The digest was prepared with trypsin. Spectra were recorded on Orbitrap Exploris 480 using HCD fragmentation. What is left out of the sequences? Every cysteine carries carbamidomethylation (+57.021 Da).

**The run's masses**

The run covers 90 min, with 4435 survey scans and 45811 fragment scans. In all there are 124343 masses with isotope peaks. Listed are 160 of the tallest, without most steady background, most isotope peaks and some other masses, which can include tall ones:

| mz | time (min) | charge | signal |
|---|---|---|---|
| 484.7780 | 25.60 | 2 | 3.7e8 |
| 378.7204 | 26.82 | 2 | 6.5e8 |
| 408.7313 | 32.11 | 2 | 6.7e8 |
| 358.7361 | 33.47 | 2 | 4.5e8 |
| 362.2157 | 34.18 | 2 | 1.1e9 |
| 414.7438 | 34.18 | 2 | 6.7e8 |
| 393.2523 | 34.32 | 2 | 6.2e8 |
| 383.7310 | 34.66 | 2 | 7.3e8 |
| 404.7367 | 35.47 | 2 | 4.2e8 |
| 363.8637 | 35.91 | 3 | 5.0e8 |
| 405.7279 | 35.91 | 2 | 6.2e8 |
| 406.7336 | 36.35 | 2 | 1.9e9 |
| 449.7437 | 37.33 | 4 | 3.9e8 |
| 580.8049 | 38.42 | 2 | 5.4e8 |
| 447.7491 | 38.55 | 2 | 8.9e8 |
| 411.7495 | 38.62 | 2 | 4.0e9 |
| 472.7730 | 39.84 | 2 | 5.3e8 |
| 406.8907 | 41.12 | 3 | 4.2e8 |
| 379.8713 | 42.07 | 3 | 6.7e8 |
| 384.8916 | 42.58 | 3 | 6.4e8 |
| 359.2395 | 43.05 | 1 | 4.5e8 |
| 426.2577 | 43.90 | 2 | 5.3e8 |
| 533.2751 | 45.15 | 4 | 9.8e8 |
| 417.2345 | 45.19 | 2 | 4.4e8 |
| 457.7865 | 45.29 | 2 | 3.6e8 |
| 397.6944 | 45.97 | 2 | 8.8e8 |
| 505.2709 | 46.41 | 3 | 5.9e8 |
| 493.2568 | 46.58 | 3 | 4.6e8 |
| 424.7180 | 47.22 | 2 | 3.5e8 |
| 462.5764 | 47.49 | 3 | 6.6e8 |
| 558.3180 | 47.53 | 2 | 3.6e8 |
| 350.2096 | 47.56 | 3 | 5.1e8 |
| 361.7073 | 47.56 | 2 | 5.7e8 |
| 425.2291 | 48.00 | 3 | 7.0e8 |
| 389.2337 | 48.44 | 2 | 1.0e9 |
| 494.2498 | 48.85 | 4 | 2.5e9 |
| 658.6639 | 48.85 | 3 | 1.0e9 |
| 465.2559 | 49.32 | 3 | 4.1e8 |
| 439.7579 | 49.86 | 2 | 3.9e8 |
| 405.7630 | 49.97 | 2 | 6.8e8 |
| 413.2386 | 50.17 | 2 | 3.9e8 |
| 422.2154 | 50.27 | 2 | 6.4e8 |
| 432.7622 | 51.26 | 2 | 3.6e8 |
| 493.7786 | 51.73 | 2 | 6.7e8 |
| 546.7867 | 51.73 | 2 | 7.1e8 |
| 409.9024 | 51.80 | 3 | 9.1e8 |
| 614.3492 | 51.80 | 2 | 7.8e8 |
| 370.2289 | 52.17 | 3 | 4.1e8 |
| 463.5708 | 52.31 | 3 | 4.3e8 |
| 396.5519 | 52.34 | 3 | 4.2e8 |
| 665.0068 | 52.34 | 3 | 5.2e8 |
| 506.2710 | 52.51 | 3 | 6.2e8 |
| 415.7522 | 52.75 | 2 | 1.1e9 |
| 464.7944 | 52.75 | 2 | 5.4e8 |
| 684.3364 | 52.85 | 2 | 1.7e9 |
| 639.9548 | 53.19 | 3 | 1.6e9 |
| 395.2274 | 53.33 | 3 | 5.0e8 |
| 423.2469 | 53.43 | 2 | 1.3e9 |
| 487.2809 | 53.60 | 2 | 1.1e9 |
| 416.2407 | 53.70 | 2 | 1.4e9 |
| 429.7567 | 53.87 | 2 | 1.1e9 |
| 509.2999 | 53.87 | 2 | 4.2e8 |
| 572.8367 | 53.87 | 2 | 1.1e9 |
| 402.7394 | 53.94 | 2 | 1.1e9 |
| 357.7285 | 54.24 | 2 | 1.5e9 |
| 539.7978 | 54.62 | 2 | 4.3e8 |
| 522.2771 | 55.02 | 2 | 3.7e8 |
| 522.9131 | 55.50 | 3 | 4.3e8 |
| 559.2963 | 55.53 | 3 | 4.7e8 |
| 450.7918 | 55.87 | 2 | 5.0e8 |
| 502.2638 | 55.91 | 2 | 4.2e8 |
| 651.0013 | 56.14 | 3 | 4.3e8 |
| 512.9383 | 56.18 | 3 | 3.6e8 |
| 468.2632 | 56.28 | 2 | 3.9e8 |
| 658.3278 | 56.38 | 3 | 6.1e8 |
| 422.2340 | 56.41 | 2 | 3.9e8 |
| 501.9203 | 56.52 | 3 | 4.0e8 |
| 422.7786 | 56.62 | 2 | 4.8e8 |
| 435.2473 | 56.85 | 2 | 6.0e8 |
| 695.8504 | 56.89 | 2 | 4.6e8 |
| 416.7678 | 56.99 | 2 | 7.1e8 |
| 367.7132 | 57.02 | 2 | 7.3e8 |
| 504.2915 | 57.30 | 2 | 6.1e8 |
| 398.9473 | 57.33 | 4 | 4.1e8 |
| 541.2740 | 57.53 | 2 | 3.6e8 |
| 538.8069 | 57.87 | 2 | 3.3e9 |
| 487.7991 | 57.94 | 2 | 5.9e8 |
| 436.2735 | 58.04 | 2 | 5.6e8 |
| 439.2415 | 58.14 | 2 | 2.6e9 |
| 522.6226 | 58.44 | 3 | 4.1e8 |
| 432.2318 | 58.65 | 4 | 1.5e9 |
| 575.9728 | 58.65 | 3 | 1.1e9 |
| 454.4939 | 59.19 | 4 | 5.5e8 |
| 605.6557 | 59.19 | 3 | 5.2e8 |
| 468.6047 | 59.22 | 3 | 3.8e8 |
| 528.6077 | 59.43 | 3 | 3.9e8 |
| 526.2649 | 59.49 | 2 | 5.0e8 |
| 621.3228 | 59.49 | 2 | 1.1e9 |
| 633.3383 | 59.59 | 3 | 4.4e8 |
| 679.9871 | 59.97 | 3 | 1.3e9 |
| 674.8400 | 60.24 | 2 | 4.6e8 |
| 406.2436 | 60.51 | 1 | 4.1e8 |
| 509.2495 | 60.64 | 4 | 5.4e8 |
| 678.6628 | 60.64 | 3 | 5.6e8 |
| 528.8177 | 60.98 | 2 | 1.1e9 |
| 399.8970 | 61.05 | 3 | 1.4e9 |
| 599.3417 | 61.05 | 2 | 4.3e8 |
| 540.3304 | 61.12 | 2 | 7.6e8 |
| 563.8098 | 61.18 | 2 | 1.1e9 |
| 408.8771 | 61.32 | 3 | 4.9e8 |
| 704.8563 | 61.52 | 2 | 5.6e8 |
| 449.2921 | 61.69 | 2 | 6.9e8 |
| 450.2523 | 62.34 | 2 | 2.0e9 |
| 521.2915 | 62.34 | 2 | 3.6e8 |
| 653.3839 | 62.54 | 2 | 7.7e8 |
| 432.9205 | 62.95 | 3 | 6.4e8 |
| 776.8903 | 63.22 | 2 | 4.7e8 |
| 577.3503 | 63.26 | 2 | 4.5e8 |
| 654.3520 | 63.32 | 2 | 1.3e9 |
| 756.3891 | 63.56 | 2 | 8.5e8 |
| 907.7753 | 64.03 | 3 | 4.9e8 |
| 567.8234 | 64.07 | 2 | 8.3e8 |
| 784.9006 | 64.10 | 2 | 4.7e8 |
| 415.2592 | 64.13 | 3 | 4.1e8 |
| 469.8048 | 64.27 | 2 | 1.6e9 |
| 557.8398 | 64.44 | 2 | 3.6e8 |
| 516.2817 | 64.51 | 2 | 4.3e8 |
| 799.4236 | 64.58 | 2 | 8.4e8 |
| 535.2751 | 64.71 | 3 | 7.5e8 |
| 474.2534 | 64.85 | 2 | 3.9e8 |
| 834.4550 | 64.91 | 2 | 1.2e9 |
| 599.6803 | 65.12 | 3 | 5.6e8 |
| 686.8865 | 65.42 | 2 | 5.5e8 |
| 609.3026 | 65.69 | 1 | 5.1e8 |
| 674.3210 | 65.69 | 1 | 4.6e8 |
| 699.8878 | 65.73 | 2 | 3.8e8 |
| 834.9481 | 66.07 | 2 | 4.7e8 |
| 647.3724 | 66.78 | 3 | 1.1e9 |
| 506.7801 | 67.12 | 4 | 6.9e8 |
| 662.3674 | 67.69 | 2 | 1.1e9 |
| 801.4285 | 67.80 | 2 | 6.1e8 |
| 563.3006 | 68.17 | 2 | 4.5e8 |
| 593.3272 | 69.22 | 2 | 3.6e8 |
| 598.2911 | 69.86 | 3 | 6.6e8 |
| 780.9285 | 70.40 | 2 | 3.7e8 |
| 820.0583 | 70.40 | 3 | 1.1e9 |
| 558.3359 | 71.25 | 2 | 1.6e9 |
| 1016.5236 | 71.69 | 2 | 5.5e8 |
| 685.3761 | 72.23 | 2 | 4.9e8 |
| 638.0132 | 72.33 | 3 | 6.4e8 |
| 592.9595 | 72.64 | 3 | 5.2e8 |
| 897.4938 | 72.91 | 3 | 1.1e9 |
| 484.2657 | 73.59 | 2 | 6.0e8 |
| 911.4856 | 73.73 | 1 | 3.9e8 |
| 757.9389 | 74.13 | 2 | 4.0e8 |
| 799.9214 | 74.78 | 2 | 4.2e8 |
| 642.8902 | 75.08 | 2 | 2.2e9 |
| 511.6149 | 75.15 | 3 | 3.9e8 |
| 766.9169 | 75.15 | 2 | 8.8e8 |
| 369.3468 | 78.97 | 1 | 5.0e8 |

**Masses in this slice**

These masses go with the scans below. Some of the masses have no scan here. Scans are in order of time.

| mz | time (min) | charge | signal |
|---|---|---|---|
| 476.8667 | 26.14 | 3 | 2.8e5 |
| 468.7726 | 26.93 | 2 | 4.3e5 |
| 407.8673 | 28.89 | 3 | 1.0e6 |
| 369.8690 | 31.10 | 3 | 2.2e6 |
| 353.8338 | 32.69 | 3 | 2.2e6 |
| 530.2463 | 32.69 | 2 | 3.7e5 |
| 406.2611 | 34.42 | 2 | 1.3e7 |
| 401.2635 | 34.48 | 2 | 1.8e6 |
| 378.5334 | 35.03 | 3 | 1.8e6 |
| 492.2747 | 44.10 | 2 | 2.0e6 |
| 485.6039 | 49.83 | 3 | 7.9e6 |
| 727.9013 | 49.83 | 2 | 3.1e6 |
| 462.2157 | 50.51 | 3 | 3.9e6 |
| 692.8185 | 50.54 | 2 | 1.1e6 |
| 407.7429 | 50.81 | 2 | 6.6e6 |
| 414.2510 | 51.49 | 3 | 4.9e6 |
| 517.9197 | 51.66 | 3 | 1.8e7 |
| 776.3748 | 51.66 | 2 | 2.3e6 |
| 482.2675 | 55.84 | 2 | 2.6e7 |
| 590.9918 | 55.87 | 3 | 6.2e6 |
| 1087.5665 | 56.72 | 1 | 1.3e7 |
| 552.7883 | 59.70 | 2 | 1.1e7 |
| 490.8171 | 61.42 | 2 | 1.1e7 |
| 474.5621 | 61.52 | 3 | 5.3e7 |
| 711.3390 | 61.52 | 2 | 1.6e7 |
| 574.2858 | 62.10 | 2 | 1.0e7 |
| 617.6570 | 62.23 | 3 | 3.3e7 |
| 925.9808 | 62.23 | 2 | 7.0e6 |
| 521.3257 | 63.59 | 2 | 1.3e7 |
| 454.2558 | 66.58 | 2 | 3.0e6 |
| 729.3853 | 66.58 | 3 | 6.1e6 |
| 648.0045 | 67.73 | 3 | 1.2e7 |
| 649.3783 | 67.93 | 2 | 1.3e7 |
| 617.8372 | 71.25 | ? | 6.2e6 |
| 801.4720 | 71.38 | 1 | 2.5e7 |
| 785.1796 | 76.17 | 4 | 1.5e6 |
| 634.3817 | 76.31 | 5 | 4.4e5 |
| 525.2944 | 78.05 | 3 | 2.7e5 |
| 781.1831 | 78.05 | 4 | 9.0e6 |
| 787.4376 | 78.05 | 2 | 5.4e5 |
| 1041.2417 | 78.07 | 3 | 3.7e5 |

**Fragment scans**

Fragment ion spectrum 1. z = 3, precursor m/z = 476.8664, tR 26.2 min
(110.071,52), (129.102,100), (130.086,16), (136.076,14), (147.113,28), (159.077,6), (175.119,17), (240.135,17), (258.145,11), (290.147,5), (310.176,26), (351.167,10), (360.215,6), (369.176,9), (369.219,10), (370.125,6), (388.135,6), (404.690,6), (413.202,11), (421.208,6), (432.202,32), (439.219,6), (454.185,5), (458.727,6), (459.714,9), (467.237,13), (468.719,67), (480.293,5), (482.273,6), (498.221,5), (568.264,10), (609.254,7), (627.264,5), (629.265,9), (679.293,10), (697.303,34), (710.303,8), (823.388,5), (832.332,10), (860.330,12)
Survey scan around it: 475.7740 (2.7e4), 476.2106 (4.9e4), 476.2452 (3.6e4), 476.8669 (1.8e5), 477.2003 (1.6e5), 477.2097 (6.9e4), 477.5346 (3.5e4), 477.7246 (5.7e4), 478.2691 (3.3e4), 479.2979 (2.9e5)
Interpreted peaks: 175.119 is y1, 432.202 is y3, 629.265 is b6, 860.330 is b8, 159.077 is a2, 832.332 is a8, 110.071 is Imm-H
Suggested sequence: DANRGDCAHPCR [moderate, 65%]

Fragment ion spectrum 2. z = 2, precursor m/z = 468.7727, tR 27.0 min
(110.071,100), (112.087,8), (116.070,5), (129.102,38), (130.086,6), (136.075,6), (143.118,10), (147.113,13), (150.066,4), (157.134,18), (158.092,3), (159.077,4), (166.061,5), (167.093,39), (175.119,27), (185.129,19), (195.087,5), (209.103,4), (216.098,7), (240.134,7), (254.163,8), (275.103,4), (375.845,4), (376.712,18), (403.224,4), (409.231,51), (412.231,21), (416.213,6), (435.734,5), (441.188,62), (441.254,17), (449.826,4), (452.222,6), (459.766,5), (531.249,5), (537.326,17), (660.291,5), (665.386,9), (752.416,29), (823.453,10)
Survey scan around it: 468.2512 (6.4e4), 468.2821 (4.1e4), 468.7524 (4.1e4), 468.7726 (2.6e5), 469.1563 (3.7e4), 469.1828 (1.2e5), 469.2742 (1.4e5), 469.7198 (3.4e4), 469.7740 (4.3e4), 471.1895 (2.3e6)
Interpreted peaks: 175.119 is y1, 409.231 is y3, 537.326 is y4, 665.386 is y5, 752.416 is y6, 376.712 is y6++, 823.453 is y7, 412.231 is y7++, 185.129 is b2, 158.092 is y1-NH3, 403.224 is y7-H2O++, 157.134 is a2, 459.766 is precursor-H2O++, 159.077 is int. AS, 216.098 is int. SQ, 110.071 is Imm-H, 112.087 is Imm-R-NH3
Suggested sequence: LASQKPHR [very strong, 99%]

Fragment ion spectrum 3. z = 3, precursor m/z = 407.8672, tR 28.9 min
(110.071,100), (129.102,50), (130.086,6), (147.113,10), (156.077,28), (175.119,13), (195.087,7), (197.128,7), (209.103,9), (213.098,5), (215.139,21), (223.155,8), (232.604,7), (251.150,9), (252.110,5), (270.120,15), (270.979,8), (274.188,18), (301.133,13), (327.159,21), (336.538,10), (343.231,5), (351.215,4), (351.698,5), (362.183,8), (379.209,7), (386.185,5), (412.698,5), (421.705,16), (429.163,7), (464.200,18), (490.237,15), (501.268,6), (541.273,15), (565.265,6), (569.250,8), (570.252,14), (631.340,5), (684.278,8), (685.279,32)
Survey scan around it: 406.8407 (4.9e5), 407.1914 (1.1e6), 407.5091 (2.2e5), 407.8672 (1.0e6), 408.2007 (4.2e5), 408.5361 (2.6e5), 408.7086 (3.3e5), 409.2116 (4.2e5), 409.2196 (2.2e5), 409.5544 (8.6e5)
Interpreted peaks: 156.077 is y1, 213.098 is y2, 270.120 is y3, 464.200 is y5, 232.604 is y5++, 301.133 is y6++, 386.185 is y8++, 421.705 is y9++, 490.237 is y10++, 327.159 is y10+++, 195.087 is y2-H2O, 252.110 is y3-H2O, 362.183 is b3-H2O, 215.139 is a2, 209.103 is int. HA, 223.155 is int. IH-CO, 251.150 is int. IH, 379.209 is int. IHAG, 110.071 is Imm-H
Suggested sequence: EIHAGLHGHGGH [very strong, 99%]

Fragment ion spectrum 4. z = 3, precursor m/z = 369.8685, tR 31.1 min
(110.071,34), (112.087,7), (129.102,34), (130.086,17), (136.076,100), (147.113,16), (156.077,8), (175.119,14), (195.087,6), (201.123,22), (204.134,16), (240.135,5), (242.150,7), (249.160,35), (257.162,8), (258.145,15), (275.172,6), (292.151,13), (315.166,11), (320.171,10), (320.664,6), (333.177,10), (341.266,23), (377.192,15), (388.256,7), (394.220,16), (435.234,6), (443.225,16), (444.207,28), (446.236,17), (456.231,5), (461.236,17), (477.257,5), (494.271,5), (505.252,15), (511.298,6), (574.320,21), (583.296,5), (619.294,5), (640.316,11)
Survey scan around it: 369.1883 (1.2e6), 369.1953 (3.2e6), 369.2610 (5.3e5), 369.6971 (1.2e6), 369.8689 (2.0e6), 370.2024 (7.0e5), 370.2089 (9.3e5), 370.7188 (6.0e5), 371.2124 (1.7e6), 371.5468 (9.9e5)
Interpreted peaks: 147.113 is y1, 275.172 is y2, 388.256 is y3, 320.171 is b2, 377.192 is b3, 505.252 is b4, 619.294 is b5, 129.102 is y1-H2O, 130.086 is y1-NH3, 257.162 is y2-H2O, 258.145 is y2-NH3, 477.257 is a4, 112.087 is Imm-R-NH3, 136.076 is Imm-Y
Suggested sequence: RYGQNTIQK [very strong, 99%]

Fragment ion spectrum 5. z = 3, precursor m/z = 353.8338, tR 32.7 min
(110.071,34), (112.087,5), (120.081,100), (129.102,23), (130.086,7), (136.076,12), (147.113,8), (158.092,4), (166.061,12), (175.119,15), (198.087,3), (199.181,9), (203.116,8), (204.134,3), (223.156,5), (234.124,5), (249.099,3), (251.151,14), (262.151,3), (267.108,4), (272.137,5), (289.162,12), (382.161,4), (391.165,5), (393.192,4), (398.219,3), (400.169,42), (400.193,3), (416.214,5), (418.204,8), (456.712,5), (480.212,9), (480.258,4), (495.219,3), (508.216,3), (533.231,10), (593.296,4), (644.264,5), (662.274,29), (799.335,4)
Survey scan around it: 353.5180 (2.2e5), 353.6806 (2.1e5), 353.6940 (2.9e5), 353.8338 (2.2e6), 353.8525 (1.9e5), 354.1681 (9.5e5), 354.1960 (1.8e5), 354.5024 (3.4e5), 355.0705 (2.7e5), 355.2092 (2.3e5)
Interpreted peaks: 175.119 is y1, 289.162 is y2, 418.204 is y3, 533.231 is y4, 662.274 is y5, 799.335 is y6, 400.169 is y6++, 456.712 is y7++, 398.219 is b3, 158.092 is y1-NH3, 272.137 is y2-NH3, 400.193 is y3-H2O, 644.264 is y5-H2O, 391.165 is y6-H2O++, 223.156 is int. IH-CO, 249.099 is int. HE-H2O, 251.151 is int. IH, 267.108 is int. HE, 495.219 is int. IHED, 110.071 is Imm-H, 112.087 is Imm-R-NH3, 120.081 is Imm-F
Suggested sequence: FIHEDENR [very strong, 99%]

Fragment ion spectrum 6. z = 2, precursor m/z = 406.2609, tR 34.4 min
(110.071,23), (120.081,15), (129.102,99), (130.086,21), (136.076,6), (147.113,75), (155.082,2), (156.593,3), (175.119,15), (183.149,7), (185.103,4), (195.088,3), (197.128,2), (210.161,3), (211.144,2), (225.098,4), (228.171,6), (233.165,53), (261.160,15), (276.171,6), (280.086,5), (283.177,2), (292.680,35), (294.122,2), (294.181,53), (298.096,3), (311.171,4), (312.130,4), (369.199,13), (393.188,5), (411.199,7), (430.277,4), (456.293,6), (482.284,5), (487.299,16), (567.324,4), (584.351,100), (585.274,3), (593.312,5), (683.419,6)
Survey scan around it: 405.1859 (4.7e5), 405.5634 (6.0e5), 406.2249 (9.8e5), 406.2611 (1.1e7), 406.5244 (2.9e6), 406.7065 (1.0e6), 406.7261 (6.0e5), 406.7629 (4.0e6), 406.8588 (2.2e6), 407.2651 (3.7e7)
Interpreted peaks: 175.119 is y1, 430.277 is y4, 487.299 is y5, 584.351 is y6, 292.680 is y6++, 683.419 is y7, 228.171 is b2, 567.324 is y6-NH3, 210.161 is b2-H2O, 211.144 is b2-NH3, 261.160 is b6-NH3++, 311.171 is int. VPGG
Suggested sequence: KVPGGVVR [very strong, 99%]

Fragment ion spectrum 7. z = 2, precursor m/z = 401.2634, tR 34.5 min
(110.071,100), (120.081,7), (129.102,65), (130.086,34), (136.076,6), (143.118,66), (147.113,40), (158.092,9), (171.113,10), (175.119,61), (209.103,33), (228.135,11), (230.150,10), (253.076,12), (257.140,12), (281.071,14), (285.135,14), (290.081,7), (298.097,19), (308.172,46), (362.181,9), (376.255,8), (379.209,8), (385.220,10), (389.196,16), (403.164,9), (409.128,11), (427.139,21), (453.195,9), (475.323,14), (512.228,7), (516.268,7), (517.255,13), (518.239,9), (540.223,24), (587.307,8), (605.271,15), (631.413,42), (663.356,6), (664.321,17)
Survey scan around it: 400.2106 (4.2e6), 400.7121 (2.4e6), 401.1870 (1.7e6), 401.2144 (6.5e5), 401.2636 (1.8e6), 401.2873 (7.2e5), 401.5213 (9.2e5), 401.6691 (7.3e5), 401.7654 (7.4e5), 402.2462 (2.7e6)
Interpreted peaks: 147.113 is y1, 376.255 is y3, 475.323 is y4, 631.413 is y6, 171.113 is b2, 228.135 is b3, 129.102 is y1-H2O, 130.086 is y1-NH3, 143.118 is a2
Suggested sequence: GIGVVTKK [moderate, 80%]

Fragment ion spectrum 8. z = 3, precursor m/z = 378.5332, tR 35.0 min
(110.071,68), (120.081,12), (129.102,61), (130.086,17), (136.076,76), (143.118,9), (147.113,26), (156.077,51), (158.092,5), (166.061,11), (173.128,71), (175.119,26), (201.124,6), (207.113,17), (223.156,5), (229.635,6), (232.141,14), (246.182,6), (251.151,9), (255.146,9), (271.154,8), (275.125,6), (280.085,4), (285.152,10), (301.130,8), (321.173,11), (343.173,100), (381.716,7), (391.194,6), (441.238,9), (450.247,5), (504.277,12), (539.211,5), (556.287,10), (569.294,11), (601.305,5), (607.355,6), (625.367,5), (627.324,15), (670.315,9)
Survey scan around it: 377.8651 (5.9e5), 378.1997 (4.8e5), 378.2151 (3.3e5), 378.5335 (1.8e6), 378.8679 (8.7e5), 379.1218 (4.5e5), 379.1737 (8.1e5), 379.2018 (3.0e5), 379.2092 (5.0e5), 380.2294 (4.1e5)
Interpreted peaks: 147.113 is y1, 246.182 is y2, 670.315 is y6, 129.102 is y1-H2O, 130.086 is y1-NH3, 391.194 is y7-NH3++, 110.071 is Imm-H, 136.076 is Imm-Y
Suggested sequence: YGLKDGDHVK as its M+2 isotope [weak, 60%]

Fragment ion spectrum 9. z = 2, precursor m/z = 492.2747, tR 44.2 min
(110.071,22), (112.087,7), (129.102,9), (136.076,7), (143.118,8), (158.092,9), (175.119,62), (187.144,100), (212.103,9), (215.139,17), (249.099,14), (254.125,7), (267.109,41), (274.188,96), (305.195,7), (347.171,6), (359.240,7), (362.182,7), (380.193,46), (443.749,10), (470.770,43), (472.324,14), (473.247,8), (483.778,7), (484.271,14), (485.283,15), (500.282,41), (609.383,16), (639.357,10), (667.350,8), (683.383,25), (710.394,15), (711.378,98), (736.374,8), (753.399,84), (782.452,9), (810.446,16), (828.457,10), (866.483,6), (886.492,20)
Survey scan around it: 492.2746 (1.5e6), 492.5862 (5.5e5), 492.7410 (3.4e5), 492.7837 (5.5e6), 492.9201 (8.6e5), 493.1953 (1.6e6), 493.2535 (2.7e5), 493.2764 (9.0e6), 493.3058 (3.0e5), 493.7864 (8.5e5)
Interpreted peaks: 175.119 is y1, 359.240 is y3, 472.324 is y4, 609.383 is y5, 305.195 is y5++, 886.492 is y8, 443.749 is y8++, 212.103 is b3, 158.092 is y1-NH3, 110.071 is Imm-H, 112.087 is Imm-R-NH3, 136.076 is Imm-Y
Suggested sequence: PGGYHIIAR [very strong, 99%]

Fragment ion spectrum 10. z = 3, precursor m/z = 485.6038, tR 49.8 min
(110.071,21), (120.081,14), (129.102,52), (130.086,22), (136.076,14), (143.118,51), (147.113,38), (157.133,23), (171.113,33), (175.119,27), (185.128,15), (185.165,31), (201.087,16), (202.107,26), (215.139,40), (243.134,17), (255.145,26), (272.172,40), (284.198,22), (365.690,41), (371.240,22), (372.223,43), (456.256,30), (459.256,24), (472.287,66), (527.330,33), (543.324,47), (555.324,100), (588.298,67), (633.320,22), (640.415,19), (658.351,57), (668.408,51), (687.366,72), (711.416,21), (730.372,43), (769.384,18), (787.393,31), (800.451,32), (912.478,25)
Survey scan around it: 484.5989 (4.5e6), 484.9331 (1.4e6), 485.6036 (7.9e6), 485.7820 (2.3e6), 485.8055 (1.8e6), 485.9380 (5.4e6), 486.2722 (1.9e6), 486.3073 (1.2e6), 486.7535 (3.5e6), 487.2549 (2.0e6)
Interpreted peaks: 175.119 is y1, 272.172 is y2, 371.240 is y3, 472.287 is y4, 543.324 is y5, 658.351 is y6, 787.393 is y7, 456.256 is b4, 555.324 is b5, 668.408 is b6, 912.478 is b8, 255.145 is y2-NH3, 769.384 is y7-H2O, 527.330 is a5, 640.415 is a6
Suggested sequence: RPTTVLEDATVPR [very strong, 99%]

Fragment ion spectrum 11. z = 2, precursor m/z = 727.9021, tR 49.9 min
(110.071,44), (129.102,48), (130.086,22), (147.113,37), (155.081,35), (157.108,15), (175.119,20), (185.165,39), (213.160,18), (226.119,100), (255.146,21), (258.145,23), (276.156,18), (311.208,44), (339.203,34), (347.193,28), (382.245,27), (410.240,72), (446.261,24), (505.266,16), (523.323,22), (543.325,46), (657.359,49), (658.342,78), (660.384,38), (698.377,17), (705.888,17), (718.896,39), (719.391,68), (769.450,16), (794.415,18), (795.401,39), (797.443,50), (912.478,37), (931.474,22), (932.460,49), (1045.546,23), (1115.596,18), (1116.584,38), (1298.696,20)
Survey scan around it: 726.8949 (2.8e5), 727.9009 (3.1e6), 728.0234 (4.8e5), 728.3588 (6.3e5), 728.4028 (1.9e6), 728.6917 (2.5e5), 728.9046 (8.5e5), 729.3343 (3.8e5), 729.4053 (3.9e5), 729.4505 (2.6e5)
The same neutral mass as scan 10, in a different charge state and at about the same time. Recurring here: that scan's b8, y1 and y5.
Interpreted peaks: 175.119 is y1, 543.325 is y5, 1298.696 is y12, 912.478 is b8, 157.108 is y1-H2O, 255.146 is y2-NH3, 718.896 is precursor-H2O++, 719.391 is precursor-NH3++
Suggested sequence: RPTTVLEDATVPR [strong, 90%]

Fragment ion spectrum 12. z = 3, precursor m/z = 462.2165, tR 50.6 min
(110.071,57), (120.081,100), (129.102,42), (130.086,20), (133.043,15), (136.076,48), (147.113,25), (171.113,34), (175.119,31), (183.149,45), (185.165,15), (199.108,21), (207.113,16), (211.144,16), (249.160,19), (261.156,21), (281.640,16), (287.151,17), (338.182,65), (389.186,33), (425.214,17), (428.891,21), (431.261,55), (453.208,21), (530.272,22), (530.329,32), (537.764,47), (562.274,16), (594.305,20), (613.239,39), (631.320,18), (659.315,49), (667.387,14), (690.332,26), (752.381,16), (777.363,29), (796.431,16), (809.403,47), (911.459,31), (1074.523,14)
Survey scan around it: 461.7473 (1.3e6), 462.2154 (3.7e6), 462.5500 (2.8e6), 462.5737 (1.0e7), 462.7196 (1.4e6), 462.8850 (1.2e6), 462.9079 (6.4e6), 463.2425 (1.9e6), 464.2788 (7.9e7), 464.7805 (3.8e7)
Interpreted peaks: 175.119 is y1, 338.182 is y2, 453.208 is y3, 613.239 is y4, 530.272 is b4, 659.315 is b5, 287.151 is b2-NH3, 631.320 is a5, 120.081 is Imm-F, 133.043 is Imm-C(cam), 136.076 is Imm-Y
Suggested sequence: FRPEELCDYR [very strong, 99%]

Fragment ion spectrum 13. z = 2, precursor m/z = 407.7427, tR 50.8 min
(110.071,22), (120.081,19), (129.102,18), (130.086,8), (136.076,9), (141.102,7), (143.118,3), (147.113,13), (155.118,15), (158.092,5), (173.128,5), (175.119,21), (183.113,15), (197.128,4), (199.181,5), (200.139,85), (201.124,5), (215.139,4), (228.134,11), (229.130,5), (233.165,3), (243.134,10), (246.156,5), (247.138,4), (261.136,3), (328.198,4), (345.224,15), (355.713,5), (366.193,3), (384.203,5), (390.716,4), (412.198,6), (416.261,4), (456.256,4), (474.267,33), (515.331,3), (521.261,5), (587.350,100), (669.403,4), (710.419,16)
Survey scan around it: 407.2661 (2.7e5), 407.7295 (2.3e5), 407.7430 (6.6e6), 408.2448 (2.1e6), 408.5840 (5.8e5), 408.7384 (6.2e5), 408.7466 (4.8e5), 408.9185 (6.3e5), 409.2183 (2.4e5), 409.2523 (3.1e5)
Interpreted peaks: 175.119 is y1, 246.156 is y2, 474.267 is y4, 587.350 is y5, 228.134 is b2, 158.092 is y1-NH3, 229.130 is y2-NH3, 456.256 is y4-H2O, 200.139 is a2
Suggested sequence: QVIDIAR [weak, 55%]

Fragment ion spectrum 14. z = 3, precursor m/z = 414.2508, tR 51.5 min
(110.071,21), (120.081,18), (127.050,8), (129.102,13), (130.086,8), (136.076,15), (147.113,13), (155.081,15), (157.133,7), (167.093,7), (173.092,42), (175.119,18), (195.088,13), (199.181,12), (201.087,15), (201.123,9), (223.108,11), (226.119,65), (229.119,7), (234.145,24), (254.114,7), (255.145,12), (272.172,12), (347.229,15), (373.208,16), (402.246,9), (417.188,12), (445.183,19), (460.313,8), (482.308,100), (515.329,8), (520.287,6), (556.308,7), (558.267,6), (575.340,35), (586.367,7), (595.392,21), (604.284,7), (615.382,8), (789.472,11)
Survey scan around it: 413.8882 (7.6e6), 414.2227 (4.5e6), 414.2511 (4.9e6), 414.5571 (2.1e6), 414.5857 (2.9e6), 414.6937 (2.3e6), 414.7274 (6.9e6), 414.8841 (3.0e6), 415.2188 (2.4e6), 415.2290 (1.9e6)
Interpreted peaks: 175.119 is y1, 402.246 is y3, 515.329 is y4, 586.367 is y5, 556.308 is b5
Suggested sequence: KAQVEVALLNR [strong, 90%]

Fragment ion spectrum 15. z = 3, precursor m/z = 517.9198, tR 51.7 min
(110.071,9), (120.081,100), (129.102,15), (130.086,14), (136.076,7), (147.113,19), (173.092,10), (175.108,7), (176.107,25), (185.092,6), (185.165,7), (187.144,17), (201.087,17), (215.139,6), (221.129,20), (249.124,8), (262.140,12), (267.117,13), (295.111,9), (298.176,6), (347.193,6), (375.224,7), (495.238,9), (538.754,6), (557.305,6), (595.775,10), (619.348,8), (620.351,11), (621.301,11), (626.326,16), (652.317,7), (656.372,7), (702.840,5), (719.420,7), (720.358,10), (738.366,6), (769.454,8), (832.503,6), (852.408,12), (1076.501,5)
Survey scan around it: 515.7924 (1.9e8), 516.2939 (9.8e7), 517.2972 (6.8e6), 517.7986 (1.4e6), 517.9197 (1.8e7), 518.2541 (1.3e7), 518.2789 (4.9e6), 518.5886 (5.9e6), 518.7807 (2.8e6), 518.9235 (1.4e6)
Interpreted peaks: 147.113 is y1, 262.140 is y2, 375.224 is y3, 738.366 is y6, 852.408 is y7, 495.238 is y8++, 1076.501 is y9, 538.754 is y9++, 595.775 is y10++, 652.317 is y11++, 702.840 is y12++, 249.124 is b2, 129.102 is y1-H2O, 130.086 is y1-NH3, 720.358 is y6-H2O, 221.129 is a2, 173.092 is int. AE-CO, 187.144 is int. TI-CO, 201.087 is int. AE, 215.139 is int. TI, 110.071 is Imm-H, 120.081 is Imm-F, 136.076 is Imm-Y
Suggested sequence: FTINSHNYAELDK [very strong, 99%]

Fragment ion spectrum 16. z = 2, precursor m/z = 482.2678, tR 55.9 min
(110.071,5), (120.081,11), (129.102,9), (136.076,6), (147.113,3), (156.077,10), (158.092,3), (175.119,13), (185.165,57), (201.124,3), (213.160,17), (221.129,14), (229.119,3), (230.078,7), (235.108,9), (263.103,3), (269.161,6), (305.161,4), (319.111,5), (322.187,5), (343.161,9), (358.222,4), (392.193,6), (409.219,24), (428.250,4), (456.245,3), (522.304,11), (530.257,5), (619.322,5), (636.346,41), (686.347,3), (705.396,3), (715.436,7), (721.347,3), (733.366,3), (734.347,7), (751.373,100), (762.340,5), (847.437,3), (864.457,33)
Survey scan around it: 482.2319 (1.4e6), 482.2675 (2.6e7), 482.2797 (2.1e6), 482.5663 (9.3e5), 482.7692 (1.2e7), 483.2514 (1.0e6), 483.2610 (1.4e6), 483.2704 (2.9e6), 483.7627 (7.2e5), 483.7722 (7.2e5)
Interpreted peaks: 175.119 is y1, 322.187 is y2, 409.219 is y3, 522.304 is y4, 636.346 is y5, 751.373 is y6, 864.457 is y7, 213.160 is b2, 158.092 is y1-NH3, 305.161 is y2-NH3, 392.193 is y3-NH3, 619.322 is y5-NH3, 733.366 is y6-H2O, 734.347 is y6-NH3, 847.437 is y7-NH3, 185.165 is a2, 201.124 is int. IS, 229.119 is int. LD, 230.078 is int. DN, 235.108 is int. SF, 343.161 is int. LDN, 456.245 is int. LDNI, 120.081 is Imm-F
Suggested sequence: VLDNISFR [very strong, 99%]

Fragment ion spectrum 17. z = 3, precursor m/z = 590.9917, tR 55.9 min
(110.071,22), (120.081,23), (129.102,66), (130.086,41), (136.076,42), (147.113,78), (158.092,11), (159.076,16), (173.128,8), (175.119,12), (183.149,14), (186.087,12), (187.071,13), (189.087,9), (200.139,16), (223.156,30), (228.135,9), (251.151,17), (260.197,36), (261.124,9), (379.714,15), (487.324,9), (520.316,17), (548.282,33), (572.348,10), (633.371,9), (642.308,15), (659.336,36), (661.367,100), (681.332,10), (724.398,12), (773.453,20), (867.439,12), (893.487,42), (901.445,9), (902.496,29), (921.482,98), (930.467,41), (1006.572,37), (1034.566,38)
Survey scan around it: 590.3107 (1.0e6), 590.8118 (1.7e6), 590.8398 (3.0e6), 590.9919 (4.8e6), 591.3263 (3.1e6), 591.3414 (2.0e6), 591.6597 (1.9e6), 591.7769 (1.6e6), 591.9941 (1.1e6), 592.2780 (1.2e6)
Interpreted peaks: 147.113 is y1, 487.324 is y4, 773.453 is y7, 902.496 is y8, 659.336 is b6, 129.102 is y1-H2O, 130.086 is y1-NH3, 642.308 is b6-NH3
Suggested sequence: SKESLNPLESAQLQVK [strong, 90%]
Likely co-fragmented peptide: RVYELPYLK [z=2] - 260.197 is y2, 520.316 is y4, 548.282 is b4, 661.367 is b5, 921.482 is b7, 1034.566 is b8

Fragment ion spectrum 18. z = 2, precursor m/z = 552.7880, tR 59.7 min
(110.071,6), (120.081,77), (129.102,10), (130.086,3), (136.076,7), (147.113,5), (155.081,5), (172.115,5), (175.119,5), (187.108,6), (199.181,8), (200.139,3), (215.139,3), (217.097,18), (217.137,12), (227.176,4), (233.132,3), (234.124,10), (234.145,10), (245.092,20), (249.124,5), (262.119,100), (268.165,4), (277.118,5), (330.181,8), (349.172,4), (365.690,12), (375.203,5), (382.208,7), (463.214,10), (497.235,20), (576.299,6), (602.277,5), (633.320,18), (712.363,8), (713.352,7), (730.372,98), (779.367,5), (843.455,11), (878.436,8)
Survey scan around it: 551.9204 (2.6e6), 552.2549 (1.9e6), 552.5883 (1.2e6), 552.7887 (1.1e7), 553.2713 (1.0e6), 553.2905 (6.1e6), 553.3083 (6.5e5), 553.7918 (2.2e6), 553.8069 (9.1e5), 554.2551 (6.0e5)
Interpreted peaks: 147.113 is y1, 234.145 is y2, 349.172 is y3, 463.214 is y4, 576.299 is y5, 633.320 is y6, 730.372 is y7, 365.690 is y7++, 843.455 is y8, 262.119 is b2, 375.203 is b3, 129.102 is y1-H2O, 130.086 is y1-NH3, 712.363 is y7-H2O, 713.352 is y7-NH3, 245.092 is b2-NH3, 234.124 is a2, 155.081 is int. PG, 268.165 is int. LPG, 382.208 is int. NLPG, 497.235 is int. PGLND, 120.081 is Imm-F
Suggested sequence: FNLPGLNDSK [very strong, 99%]

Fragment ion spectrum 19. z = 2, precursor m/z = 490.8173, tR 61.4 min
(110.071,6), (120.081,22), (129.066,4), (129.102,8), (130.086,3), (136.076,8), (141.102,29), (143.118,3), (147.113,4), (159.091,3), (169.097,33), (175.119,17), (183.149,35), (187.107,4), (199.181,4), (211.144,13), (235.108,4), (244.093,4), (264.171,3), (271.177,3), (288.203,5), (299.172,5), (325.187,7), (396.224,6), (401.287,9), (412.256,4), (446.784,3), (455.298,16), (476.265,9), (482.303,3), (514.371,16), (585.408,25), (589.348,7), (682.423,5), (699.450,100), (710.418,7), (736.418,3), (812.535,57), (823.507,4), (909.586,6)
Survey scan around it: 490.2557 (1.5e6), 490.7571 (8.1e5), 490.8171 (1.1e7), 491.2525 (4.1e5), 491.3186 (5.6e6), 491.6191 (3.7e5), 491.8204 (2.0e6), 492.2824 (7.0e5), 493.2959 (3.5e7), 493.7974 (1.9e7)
Interpreted peaks: 175.119 is y1, 288.203 is y2, 401.287 is y3, 514.371 is y4, 585.408 is y5, 699.450 is y6, 812.535 is y7, 909.586 is y8, 455.298 is y8++, 169.097 is b2, 396.224 is b4, 271.177 is y2-NH3, 682.423 is y6-NH3, 446.784 is y8-NH3++, 264.171 is b3-H2O, 141.102 is a2, 482.303 is precursor-NH3++, 183.149 is int. PI-CO, 211.144 is int. PI, 299.172 is int. INA, 325.187 is int. PIN, 412.256 is int. INAL
Suggested sequence: APINALLIR [very strong, 99%]

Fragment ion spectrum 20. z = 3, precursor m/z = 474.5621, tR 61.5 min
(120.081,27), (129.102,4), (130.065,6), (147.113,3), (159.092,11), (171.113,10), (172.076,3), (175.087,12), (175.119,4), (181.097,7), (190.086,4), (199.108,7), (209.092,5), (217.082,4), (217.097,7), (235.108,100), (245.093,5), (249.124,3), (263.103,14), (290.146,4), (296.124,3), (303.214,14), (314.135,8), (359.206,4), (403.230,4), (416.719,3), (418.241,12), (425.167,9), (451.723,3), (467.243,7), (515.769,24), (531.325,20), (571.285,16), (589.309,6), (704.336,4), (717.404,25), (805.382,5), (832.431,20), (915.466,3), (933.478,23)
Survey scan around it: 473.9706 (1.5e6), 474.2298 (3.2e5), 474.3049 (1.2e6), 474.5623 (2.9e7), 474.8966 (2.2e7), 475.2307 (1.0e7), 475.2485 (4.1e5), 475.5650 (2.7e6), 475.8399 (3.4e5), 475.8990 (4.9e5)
Interpreted peaks: 147.113 is y1, 303.214 is y2, 418.241 is y3, 531.325 is y4, 717.404 is y5, 359.206 is y5++, 832.431 is y6, 416.719 is y6++, 933.478 is y7, 467.243 is y7++, 515.769 is y8++, 263.103 is b2, 129.102 is y1-H2O, 915.466 is y7-H2O, 571.285 is y9-H2O++, 245.093 is b2-H2O, 235.108 is a2, 171.113 is int. PT-CO, 181.097 is int. PT-H2O, 199.108 is int. PT, 217.082 is int. TD, 296.124 is int. PTD-H2O, 314.135 is int. PTD, 120.081 is Imm-F, 159.092 is Imm-W
Suggested sequence: DFEPTDWLDRK [very strong, 99%]

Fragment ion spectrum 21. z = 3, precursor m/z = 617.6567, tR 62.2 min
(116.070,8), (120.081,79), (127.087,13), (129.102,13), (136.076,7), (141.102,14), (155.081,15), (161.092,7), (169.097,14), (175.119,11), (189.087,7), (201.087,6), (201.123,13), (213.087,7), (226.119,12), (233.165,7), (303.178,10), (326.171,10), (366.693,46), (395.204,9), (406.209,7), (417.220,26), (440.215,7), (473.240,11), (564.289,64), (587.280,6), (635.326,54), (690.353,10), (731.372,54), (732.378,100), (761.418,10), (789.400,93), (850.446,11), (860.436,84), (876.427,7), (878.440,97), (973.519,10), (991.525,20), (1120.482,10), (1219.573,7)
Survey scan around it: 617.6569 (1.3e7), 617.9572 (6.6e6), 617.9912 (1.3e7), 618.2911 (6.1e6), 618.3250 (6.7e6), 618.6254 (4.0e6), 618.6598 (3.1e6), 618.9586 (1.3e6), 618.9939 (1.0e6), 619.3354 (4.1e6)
Interpreted peaks: 175.119 is y1, 303.178 is y3, 417.220 is y4, 564.289 is y5, 635.326 is y6, 732.378 is y7, 366.693 is y7++, 789.400 is y8, 395.204 is y8++, 860.436 is y9, 973.519 is y10, 406.209 is b3, 731.372 is b6, 878.440 is b7, 991.525 is b8, 850.446 is a7, 127.087 is int. GP-CO, 141.102 is int. PA-CO, 155.081 is int. GP, 169.097 is int. PA, 213.087 is int. PD, 226.119 is int. AGP, 326.171 is int. PDL, 440.215 is int. NPDL, 473.240 is int. PDLF, 120.081 is Imm-F, 136.076 is Imm-Y
Suggested sequence: KYNPDLFIAGPAFNAGR [very strong, 99%]

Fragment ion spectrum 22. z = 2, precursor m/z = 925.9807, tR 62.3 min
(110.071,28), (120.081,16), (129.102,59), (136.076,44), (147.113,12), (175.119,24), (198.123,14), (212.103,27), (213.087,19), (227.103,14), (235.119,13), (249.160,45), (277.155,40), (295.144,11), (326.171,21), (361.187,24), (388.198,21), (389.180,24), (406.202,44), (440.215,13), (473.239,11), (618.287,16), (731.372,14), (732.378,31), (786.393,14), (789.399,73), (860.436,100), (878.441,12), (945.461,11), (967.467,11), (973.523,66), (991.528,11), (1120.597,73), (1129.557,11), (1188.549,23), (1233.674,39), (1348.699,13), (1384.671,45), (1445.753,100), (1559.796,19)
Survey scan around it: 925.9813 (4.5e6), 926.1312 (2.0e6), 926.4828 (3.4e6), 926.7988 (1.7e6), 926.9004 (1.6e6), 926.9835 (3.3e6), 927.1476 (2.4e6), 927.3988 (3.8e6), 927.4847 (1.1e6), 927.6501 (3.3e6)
The same neutral mass as scan 21, at another charge and at about the same time. Shared peaks include that scan's b6, b7, b8, y1, y7, y8, y9 and y10.
Interpreted peaks: 175.119 is y1, 732.378 is y7, 789.399 is y8, 860.436 is y9, 973.523 is y10, 1120.597 is y11, 1233.674 is y12, 1348.699 is y13, 1445.753 is y14, 1559.796 is y15, 618.287 is b5, 731.372 is b6, 878.441 is b7, 991.528 is b8, 388.198 is b3-H2O, 389.180 is b3-NH3, 212.103 is int. NP, 213.087 is int. PD, 326.171 is int. PDL, 440.215 is int. NPDL, 473.239 is int. PDLF, 120.081 is Imm-F, 136.076 is Imm-Y
Suggested sequence: KYNPDLFIAGPAFNAGR [very strong, 99%]

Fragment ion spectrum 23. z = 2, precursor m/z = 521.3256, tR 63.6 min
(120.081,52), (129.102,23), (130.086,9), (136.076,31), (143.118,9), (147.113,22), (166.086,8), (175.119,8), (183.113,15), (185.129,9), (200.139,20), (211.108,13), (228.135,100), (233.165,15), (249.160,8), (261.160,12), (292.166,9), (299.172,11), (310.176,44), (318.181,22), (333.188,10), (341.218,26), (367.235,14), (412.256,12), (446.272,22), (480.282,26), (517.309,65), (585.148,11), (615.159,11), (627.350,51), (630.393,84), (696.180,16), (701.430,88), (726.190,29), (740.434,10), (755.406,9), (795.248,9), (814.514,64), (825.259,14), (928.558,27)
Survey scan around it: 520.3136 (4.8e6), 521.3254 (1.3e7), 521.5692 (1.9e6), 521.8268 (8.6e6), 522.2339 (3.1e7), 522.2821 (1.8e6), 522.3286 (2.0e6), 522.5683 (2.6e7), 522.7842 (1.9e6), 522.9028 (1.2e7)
Interpreted peaks: 175.119 is y1, 333.188 is y3, 446.272 is y4, 517.309 is y5, 630.393 is y6, 701.430 is y7, 814.514 is y8, 928.558 is y9, 228.135 is b2, 341.218 is b3, 412.256 is b4, 211.108 is b2-NH3, 200.139 is a2, 185.129 is int. LA, 299.172 is int. NLA
Suggested sequence: INLALAITGR [very strong, 99%]

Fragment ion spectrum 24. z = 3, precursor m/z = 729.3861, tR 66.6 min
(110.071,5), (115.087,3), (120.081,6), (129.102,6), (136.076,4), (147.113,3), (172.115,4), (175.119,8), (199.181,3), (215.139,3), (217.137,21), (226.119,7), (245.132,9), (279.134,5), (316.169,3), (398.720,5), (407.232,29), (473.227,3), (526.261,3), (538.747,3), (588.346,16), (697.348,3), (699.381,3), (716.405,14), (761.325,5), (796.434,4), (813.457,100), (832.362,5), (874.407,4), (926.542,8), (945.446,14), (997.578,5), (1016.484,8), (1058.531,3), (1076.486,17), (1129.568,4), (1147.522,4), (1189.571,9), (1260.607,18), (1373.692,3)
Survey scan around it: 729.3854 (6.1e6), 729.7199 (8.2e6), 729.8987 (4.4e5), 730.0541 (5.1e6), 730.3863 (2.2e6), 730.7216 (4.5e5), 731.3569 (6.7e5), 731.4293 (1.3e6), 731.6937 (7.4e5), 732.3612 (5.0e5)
Interpreted peaks: 175.119 is y1, 588.346 is y5, 716.405 is y6, 813.457 is y7, 407.232 is y7++, 926.542 is y8, 997.578 is y9, 245.132 is b2, 316.169 is b3, 697.348 is b6, 1076.486 is b9, 538.747 is b9++, 1189.571 is b10, 1260.607 is b11, 1373.692 is b12, 699.381 is y6-NH3, 796.434 is y7-NH3, 398.720 is y7-NH3++, 217.137 is a2, 226.119 is int. PQ, 526.261 is int. PQSNV, 761.325 is int. PFHSYE, 110.071 is Imm-H, 120.081 is Imm-F, 136.076 is Imm-Y
Suggested sequence: MIAPFHSYELALPQSNVIR [very strong, 99%]

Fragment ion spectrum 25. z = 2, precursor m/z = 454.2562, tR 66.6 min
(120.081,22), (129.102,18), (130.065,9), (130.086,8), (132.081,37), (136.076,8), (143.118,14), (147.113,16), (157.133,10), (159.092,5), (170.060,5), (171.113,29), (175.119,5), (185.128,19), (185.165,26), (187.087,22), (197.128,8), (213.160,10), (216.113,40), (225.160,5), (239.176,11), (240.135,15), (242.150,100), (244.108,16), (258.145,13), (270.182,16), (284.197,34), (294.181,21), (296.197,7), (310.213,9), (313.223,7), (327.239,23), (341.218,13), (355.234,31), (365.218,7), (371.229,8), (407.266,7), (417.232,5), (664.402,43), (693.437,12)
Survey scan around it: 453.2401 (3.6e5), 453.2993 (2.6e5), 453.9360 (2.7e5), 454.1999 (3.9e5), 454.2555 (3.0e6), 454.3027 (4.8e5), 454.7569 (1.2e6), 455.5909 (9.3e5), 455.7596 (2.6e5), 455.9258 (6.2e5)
Interpreted peaks: 147.113 is y1, 294.181 is y2, 407.266 is y3, 664.402 is y6, 244.108 is b2, 129.102 is y1-H2O, 130.086 is y1-NH3, 417.232 is y7-NH3++, 216.113 is a2, 240.135 is int. GSL-H2O, 258.145 is int. GSL, 371.229 is int. GSLL, 120.081 is Imm-F, 159.092 is Imm-W
Suggested sequence: GWGSLLFK [strong, 95%]

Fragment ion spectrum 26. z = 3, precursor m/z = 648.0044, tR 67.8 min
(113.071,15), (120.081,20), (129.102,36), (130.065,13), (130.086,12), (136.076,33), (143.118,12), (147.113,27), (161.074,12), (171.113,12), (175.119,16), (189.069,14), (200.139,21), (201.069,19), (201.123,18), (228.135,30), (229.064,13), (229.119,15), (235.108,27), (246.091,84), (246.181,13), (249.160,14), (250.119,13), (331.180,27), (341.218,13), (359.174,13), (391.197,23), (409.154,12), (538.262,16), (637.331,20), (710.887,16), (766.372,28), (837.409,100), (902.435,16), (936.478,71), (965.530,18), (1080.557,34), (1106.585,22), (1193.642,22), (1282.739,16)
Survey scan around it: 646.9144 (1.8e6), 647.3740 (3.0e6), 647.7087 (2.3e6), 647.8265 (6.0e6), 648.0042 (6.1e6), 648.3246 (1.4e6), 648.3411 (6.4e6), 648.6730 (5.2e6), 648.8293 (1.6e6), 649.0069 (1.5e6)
Interpreted peaks: 147.113 is y1, 246.181 is y2, 965.530 is y8, 1080.557 is y9, 1193.642 is y10, 710.887 is y12++, 246.091 is b2, 409.154 is b3, 129.102 is y1-H2O, 130.086 is y1-NH3, 229.064 is b2-NH3, 341.218 is int. INL, 136.076 is Imm-Y
Suggested sequence: MNYINLIDGYKEEIVK [very strong, 99%]
Likely co-fragmented peptide: GMGLVAEVFSER [z=2] - 175.119 is y1, 189.069 is b2, 359.174 is b4, 391.197 is y3, 538.262 is y4, 637.331 is y5, 766.372 is y6, 837.409 is y7, 936.478 is y8, 1106.585 is y10

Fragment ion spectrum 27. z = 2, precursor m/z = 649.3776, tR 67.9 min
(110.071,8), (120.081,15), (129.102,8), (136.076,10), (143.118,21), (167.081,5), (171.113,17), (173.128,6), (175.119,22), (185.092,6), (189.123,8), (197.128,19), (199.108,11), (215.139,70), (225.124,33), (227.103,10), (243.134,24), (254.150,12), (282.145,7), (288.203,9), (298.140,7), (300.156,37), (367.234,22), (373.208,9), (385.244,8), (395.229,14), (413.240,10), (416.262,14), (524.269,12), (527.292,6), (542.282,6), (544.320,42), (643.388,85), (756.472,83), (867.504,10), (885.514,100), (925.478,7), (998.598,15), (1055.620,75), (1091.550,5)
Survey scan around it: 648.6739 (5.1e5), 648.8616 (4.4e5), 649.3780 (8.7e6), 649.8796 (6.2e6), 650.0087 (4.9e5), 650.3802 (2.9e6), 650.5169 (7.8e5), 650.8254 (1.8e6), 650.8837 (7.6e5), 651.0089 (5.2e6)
Interpreted peaks: 175.119 is y1, 288.203 is y2, 416.262 is y3, 544.320 is y4, 643.388 is y5, 756.472 is y6, 885.514 is y7, 998.598 is y8, 1055.620 is y9, 243.134 is b2, 300.156 is b3, 413.240 is b4, 542.282 is b5, 527.292 is y4-NH3, 867.504 is y7-H2O, 225.124 is b2-H2O, 282.145 is b3-H2O, 395.229 is b4-H2O, 524.269 is b5-H2O, 215.139 is a2, 385.244 is a4, 143.118 is int. LG-CO, 171.113 is int. LG
Suggested sequence: ELGLEIVQQLR [very strong, 99%]

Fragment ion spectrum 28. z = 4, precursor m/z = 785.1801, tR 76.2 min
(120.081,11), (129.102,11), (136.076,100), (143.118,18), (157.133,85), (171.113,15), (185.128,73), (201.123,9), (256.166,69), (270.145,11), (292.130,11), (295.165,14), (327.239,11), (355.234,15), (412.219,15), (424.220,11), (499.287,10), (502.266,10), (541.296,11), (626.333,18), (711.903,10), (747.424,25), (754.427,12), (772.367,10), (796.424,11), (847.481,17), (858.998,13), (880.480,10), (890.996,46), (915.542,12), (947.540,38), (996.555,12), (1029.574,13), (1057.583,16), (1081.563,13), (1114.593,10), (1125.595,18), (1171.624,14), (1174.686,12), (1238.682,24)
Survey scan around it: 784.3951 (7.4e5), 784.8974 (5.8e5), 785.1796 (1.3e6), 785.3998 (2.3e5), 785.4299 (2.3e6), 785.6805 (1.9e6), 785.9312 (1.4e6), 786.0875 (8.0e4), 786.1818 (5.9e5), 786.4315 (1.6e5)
Interpreted peaks: 626.333 is y5, 754.427 is y6, 996.555 is y8, 1125.595 is y9, 1238.682 is y10, 711.903 is y12++, 747.424 is y13++, 847.481 is y15++, 890.996 is y16++, 947.540 is y17++, 1057.583 is y19++, 1114.593 is y20++, 1171.624 is y21++, 880.480 is y24+++, 185.128 is b2, 256.166 is b3, 355.234 is b4, 499.287 is b6, 1081.563 is b12, 129.102 is y1-H2O, 1174.686 is y10-CH4SO, 858.998 is y16-CH4SO++, 915.542 is y17-CH4SO++, 157.133 is a2, 327.239 is a4, 143.118 is int. AV-CO, 171.113 is int. AV, 201.123 is int. TV, 412.219 is int. PTVN, 120.081 is Imm-F, 136.076 is Imm-Y
Suggested sequence: AIAVGSPTVNNGYLSSIAAILEEIKGM[+15.9949]KFK [very strong, 99%]

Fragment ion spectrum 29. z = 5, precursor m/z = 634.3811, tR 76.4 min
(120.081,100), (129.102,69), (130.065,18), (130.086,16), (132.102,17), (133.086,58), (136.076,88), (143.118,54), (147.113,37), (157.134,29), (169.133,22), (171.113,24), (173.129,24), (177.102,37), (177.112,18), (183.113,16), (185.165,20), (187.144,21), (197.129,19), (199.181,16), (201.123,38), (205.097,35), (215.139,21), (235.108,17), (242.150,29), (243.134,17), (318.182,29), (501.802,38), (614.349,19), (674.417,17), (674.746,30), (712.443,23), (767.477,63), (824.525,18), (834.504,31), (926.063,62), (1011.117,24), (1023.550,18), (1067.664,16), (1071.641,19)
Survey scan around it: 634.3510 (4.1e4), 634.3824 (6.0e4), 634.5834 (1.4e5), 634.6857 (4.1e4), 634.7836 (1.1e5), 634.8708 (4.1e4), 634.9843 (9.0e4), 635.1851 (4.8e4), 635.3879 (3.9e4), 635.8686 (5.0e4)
Interpreted peaks: 147.113 is y1, 767.477 is y14++, 926.063 is y17++, 1011.117 is y19++, 674.417 is y19+++, 1067.664 is y20++, 205.097 is b2, 318.182 is b3, 129.102 is y1-H2O, 130.086 is y1-NH3, 177.102 is a2, 143.118 is int. LG-CO, 171.113 is int. LG, 173.129 is int. TV-CO, 183.113 is int. TV-H2O, 201.123 is int. TV, 235.108 is int. AY, 242.150 is int. LGA, 120.081 is Imm-F, 136.076 is Imm-Y, 674.746 is y19+++ isotope
Suggested sequence: GFLLGAAVAYALGIGFIPIRKPGKLPAETVK [weak, 60%]

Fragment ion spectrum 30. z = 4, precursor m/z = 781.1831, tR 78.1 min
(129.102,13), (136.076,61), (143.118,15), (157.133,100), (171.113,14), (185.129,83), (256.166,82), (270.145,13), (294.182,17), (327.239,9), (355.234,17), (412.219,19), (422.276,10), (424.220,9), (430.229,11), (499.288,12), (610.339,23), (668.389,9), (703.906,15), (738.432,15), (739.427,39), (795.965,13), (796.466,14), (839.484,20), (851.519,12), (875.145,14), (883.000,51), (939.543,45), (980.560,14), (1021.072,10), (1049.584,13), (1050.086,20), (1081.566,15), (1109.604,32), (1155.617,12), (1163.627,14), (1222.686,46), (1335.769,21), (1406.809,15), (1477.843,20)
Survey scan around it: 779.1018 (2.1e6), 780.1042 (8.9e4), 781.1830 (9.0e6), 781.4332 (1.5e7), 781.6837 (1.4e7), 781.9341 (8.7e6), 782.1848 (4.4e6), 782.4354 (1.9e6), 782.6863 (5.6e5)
Relative to scan 28, this peptide measures about 15.99 Da lighter. The peaks in common include scan 28's b2, b3, b4, b6 and b12. Moved by the same mass: scan 28's y5 to 610.339, y6 to 738.432, y8 to 980.560, y9 to 1109.604, y10 to 1222.686.
Interpreted peaks: 294.182 is y2, 422.276 is y3, 610.339 is y5, 738.432 is y6, 851.519 is y7, 980.560 is y8, 1109.604 is y9, 1222.686 is y10, 1335.769 is y11, 668.389 is y11++, 1406.809 is y12, 703.906 is y12++, 1477.843 is y13, 739.427 is y13++, 795.965 is y14++, 839.484 is y15++, 883.000 is y16++, 939.543 is y17++, 1021.072 is y18++, 1049.584 is y19++, 1163.627 is y21++, 875.145 is y24+++, 185.129 is b2, 256.166 is b3, 355.234 is b4, 499.288 is b6, 1081.566 is b12, 129.102 is y1-H2O, 157.133 is a2, 327.239 is a4, 143.118 is int. AV-CO, 171.113 is int. AV, 412.219 is int. PTVN, 136.076 is Imm-Y, 796.466 is y14++ isotope, 1050.086 is y19++ isotope
Suggested sequence: AIAVGSPTVNNGYLSSIAAILEEIKGMKFK [very strong, 99%]

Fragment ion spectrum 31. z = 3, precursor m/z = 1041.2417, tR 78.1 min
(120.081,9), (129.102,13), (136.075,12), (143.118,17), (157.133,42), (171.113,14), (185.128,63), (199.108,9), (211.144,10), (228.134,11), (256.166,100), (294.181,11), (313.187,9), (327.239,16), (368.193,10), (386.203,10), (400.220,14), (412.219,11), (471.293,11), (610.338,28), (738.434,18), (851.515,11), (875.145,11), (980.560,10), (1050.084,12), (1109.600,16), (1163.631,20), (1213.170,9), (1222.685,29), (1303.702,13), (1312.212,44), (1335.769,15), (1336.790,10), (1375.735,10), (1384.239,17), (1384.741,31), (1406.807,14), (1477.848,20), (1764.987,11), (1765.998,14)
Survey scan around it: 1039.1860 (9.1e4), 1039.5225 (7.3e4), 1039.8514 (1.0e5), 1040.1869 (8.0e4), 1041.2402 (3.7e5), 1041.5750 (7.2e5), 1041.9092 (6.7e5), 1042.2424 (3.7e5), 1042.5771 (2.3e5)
The same neutral mass as scan 30, at another charge and at about the same time. The peaks in common include that scan's y7, y8, y9, y10, y11, y12, y13 and y21++.
Interpreted peaks: 294.181 is y2, 610.338 is y5, 738.434 is y6, 851.515 is y7, 980.560 is y8, 1109.600 is y9, 1222.685 is y10, 1335.769 is y11, 1406.807 is y12, 1477.848 is y13, 1764.987 is y16, 1163.631 is y21++, 1213.170 is y22++, 1312.212 is y24++, 1384.239 is y26++, 185.128 is b2, 256.166 is b3, 129.102 is y1-H2O, 1303.702 is y24-NH3++, 1375.735 is y26-NH3++, 157.133 is a2, 143.118 is int. AV-CO, 171.113 is int. AV, 199.108 is int. PT, 228.134 is int. AVG, 412.219 is int. PTVN, 120.081 is Imm-F, 136.075 is Imm-Y, 1384.741 is y26++ isotope, 1765.998 is y16 isotope
Suggested sequence: AIAVGSPTVNNGYLSSIAAILEEIKGMKFK [very strong, 99%]

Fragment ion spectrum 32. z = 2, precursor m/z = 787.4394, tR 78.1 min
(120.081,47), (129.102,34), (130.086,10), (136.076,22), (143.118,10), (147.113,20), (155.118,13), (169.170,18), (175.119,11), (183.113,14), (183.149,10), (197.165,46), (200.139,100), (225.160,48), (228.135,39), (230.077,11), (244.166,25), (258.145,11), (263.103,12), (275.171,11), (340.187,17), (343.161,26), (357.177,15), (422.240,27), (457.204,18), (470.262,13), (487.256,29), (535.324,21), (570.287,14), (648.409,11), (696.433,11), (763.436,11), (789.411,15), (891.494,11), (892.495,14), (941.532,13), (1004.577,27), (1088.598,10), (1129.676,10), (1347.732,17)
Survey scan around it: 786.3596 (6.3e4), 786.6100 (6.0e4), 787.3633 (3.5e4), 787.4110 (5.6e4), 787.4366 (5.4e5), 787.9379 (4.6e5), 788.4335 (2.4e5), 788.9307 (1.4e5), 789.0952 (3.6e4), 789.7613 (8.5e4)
Interpreted peaks: 147.113 is y1, 275.171 is y2, 422.240 is y3, 535.324 is y4, 648.409 is y5, 763.436 is y6, 891.494 is y7, 1004.577 is y8, 228.135 is b2, 343.161 is b3, 457.204 is b4, 570.287 is b5, 129.102 is y1-H2O, 130.086 is y1-NH3, 258.145 is y2-NH3, 200.139 is a2, 230.077 is int. DN, 357.177 is int. IQD, 470.262 is int. IIQD, 120.081 is Imm-F
Suggested sequence: NIDNIIQDILFQK [strong, 90%]

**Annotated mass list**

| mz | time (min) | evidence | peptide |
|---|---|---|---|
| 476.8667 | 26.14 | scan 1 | DANRGDCAHPCR (uncertain) |
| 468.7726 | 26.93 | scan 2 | LASQKPHR |
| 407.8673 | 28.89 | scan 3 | EIHAGLHGHGGH |
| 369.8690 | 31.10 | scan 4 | RYGQNTIQK |
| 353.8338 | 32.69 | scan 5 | FIHEDENR |
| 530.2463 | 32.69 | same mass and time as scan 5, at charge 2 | FIHEDENR |
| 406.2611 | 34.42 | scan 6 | KVPGGVVR |
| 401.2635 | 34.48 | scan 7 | GIGVVTKK (uncertain) |
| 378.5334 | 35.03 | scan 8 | YGLKDGDHVK as its M+2 isotope (uncertain) |
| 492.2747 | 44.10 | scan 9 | PGGYHIIAR |
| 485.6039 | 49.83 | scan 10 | RPTTVLEDATVPR |
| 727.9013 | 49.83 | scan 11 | RPTTVLEDATVPR |
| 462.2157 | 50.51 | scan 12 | FRPEELCDYR |
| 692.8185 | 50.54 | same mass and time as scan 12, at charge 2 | FRPEELCDYR |
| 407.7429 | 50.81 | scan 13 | QVIDIAR (uncertain) |
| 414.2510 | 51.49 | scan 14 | KAQVEVALLNR |
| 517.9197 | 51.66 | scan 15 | FTINSHNYAELDK |
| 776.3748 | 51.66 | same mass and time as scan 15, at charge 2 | FTINSHNYAELDK |
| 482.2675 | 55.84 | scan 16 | VLDNISFR |
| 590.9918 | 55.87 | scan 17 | SKESLNPLESAQLQVK |
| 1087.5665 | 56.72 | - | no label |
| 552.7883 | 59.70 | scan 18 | FNLPGLNDSK |
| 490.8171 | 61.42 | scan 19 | APINALLIR |
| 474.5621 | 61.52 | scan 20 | DFEPTDWLDRK |
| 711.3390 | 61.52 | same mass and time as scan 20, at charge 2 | DFEPTDWLDRK |
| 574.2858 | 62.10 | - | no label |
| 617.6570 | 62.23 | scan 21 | KYNPDLFIAGPAFNAGR |
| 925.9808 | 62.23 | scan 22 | KYNPDLFIAGPAFNAGR |
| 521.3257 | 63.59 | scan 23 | INLALAITGR |
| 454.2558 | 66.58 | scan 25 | GWGSLLFK |
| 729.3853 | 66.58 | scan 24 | MIAPFHSYELALPQSNVIR |
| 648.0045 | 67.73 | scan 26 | MNYINLIDGYKEEIVK |
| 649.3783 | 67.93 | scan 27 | ELGLEIVQQLR |
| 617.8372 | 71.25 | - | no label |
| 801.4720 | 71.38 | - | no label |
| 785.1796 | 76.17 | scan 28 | AIAVGSPTVNNGYLSSIAAILEEIKGM[+15.9949]KFK |
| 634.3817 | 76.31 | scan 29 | GFLLGAAVAYALGIGFIPIRKPGKLPAETVK (uncertain) |
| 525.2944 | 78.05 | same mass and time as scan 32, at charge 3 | NIDNIIQDILFQK |
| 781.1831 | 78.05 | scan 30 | AIAVGSPTVNNGYLSSIAAILEEIKGMKFK |
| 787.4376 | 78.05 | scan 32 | NIDNIIQDILFQK |
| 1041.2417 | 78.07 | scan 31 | AIAVGSPTVNNGYLSSIAAILEEIKGMKFK |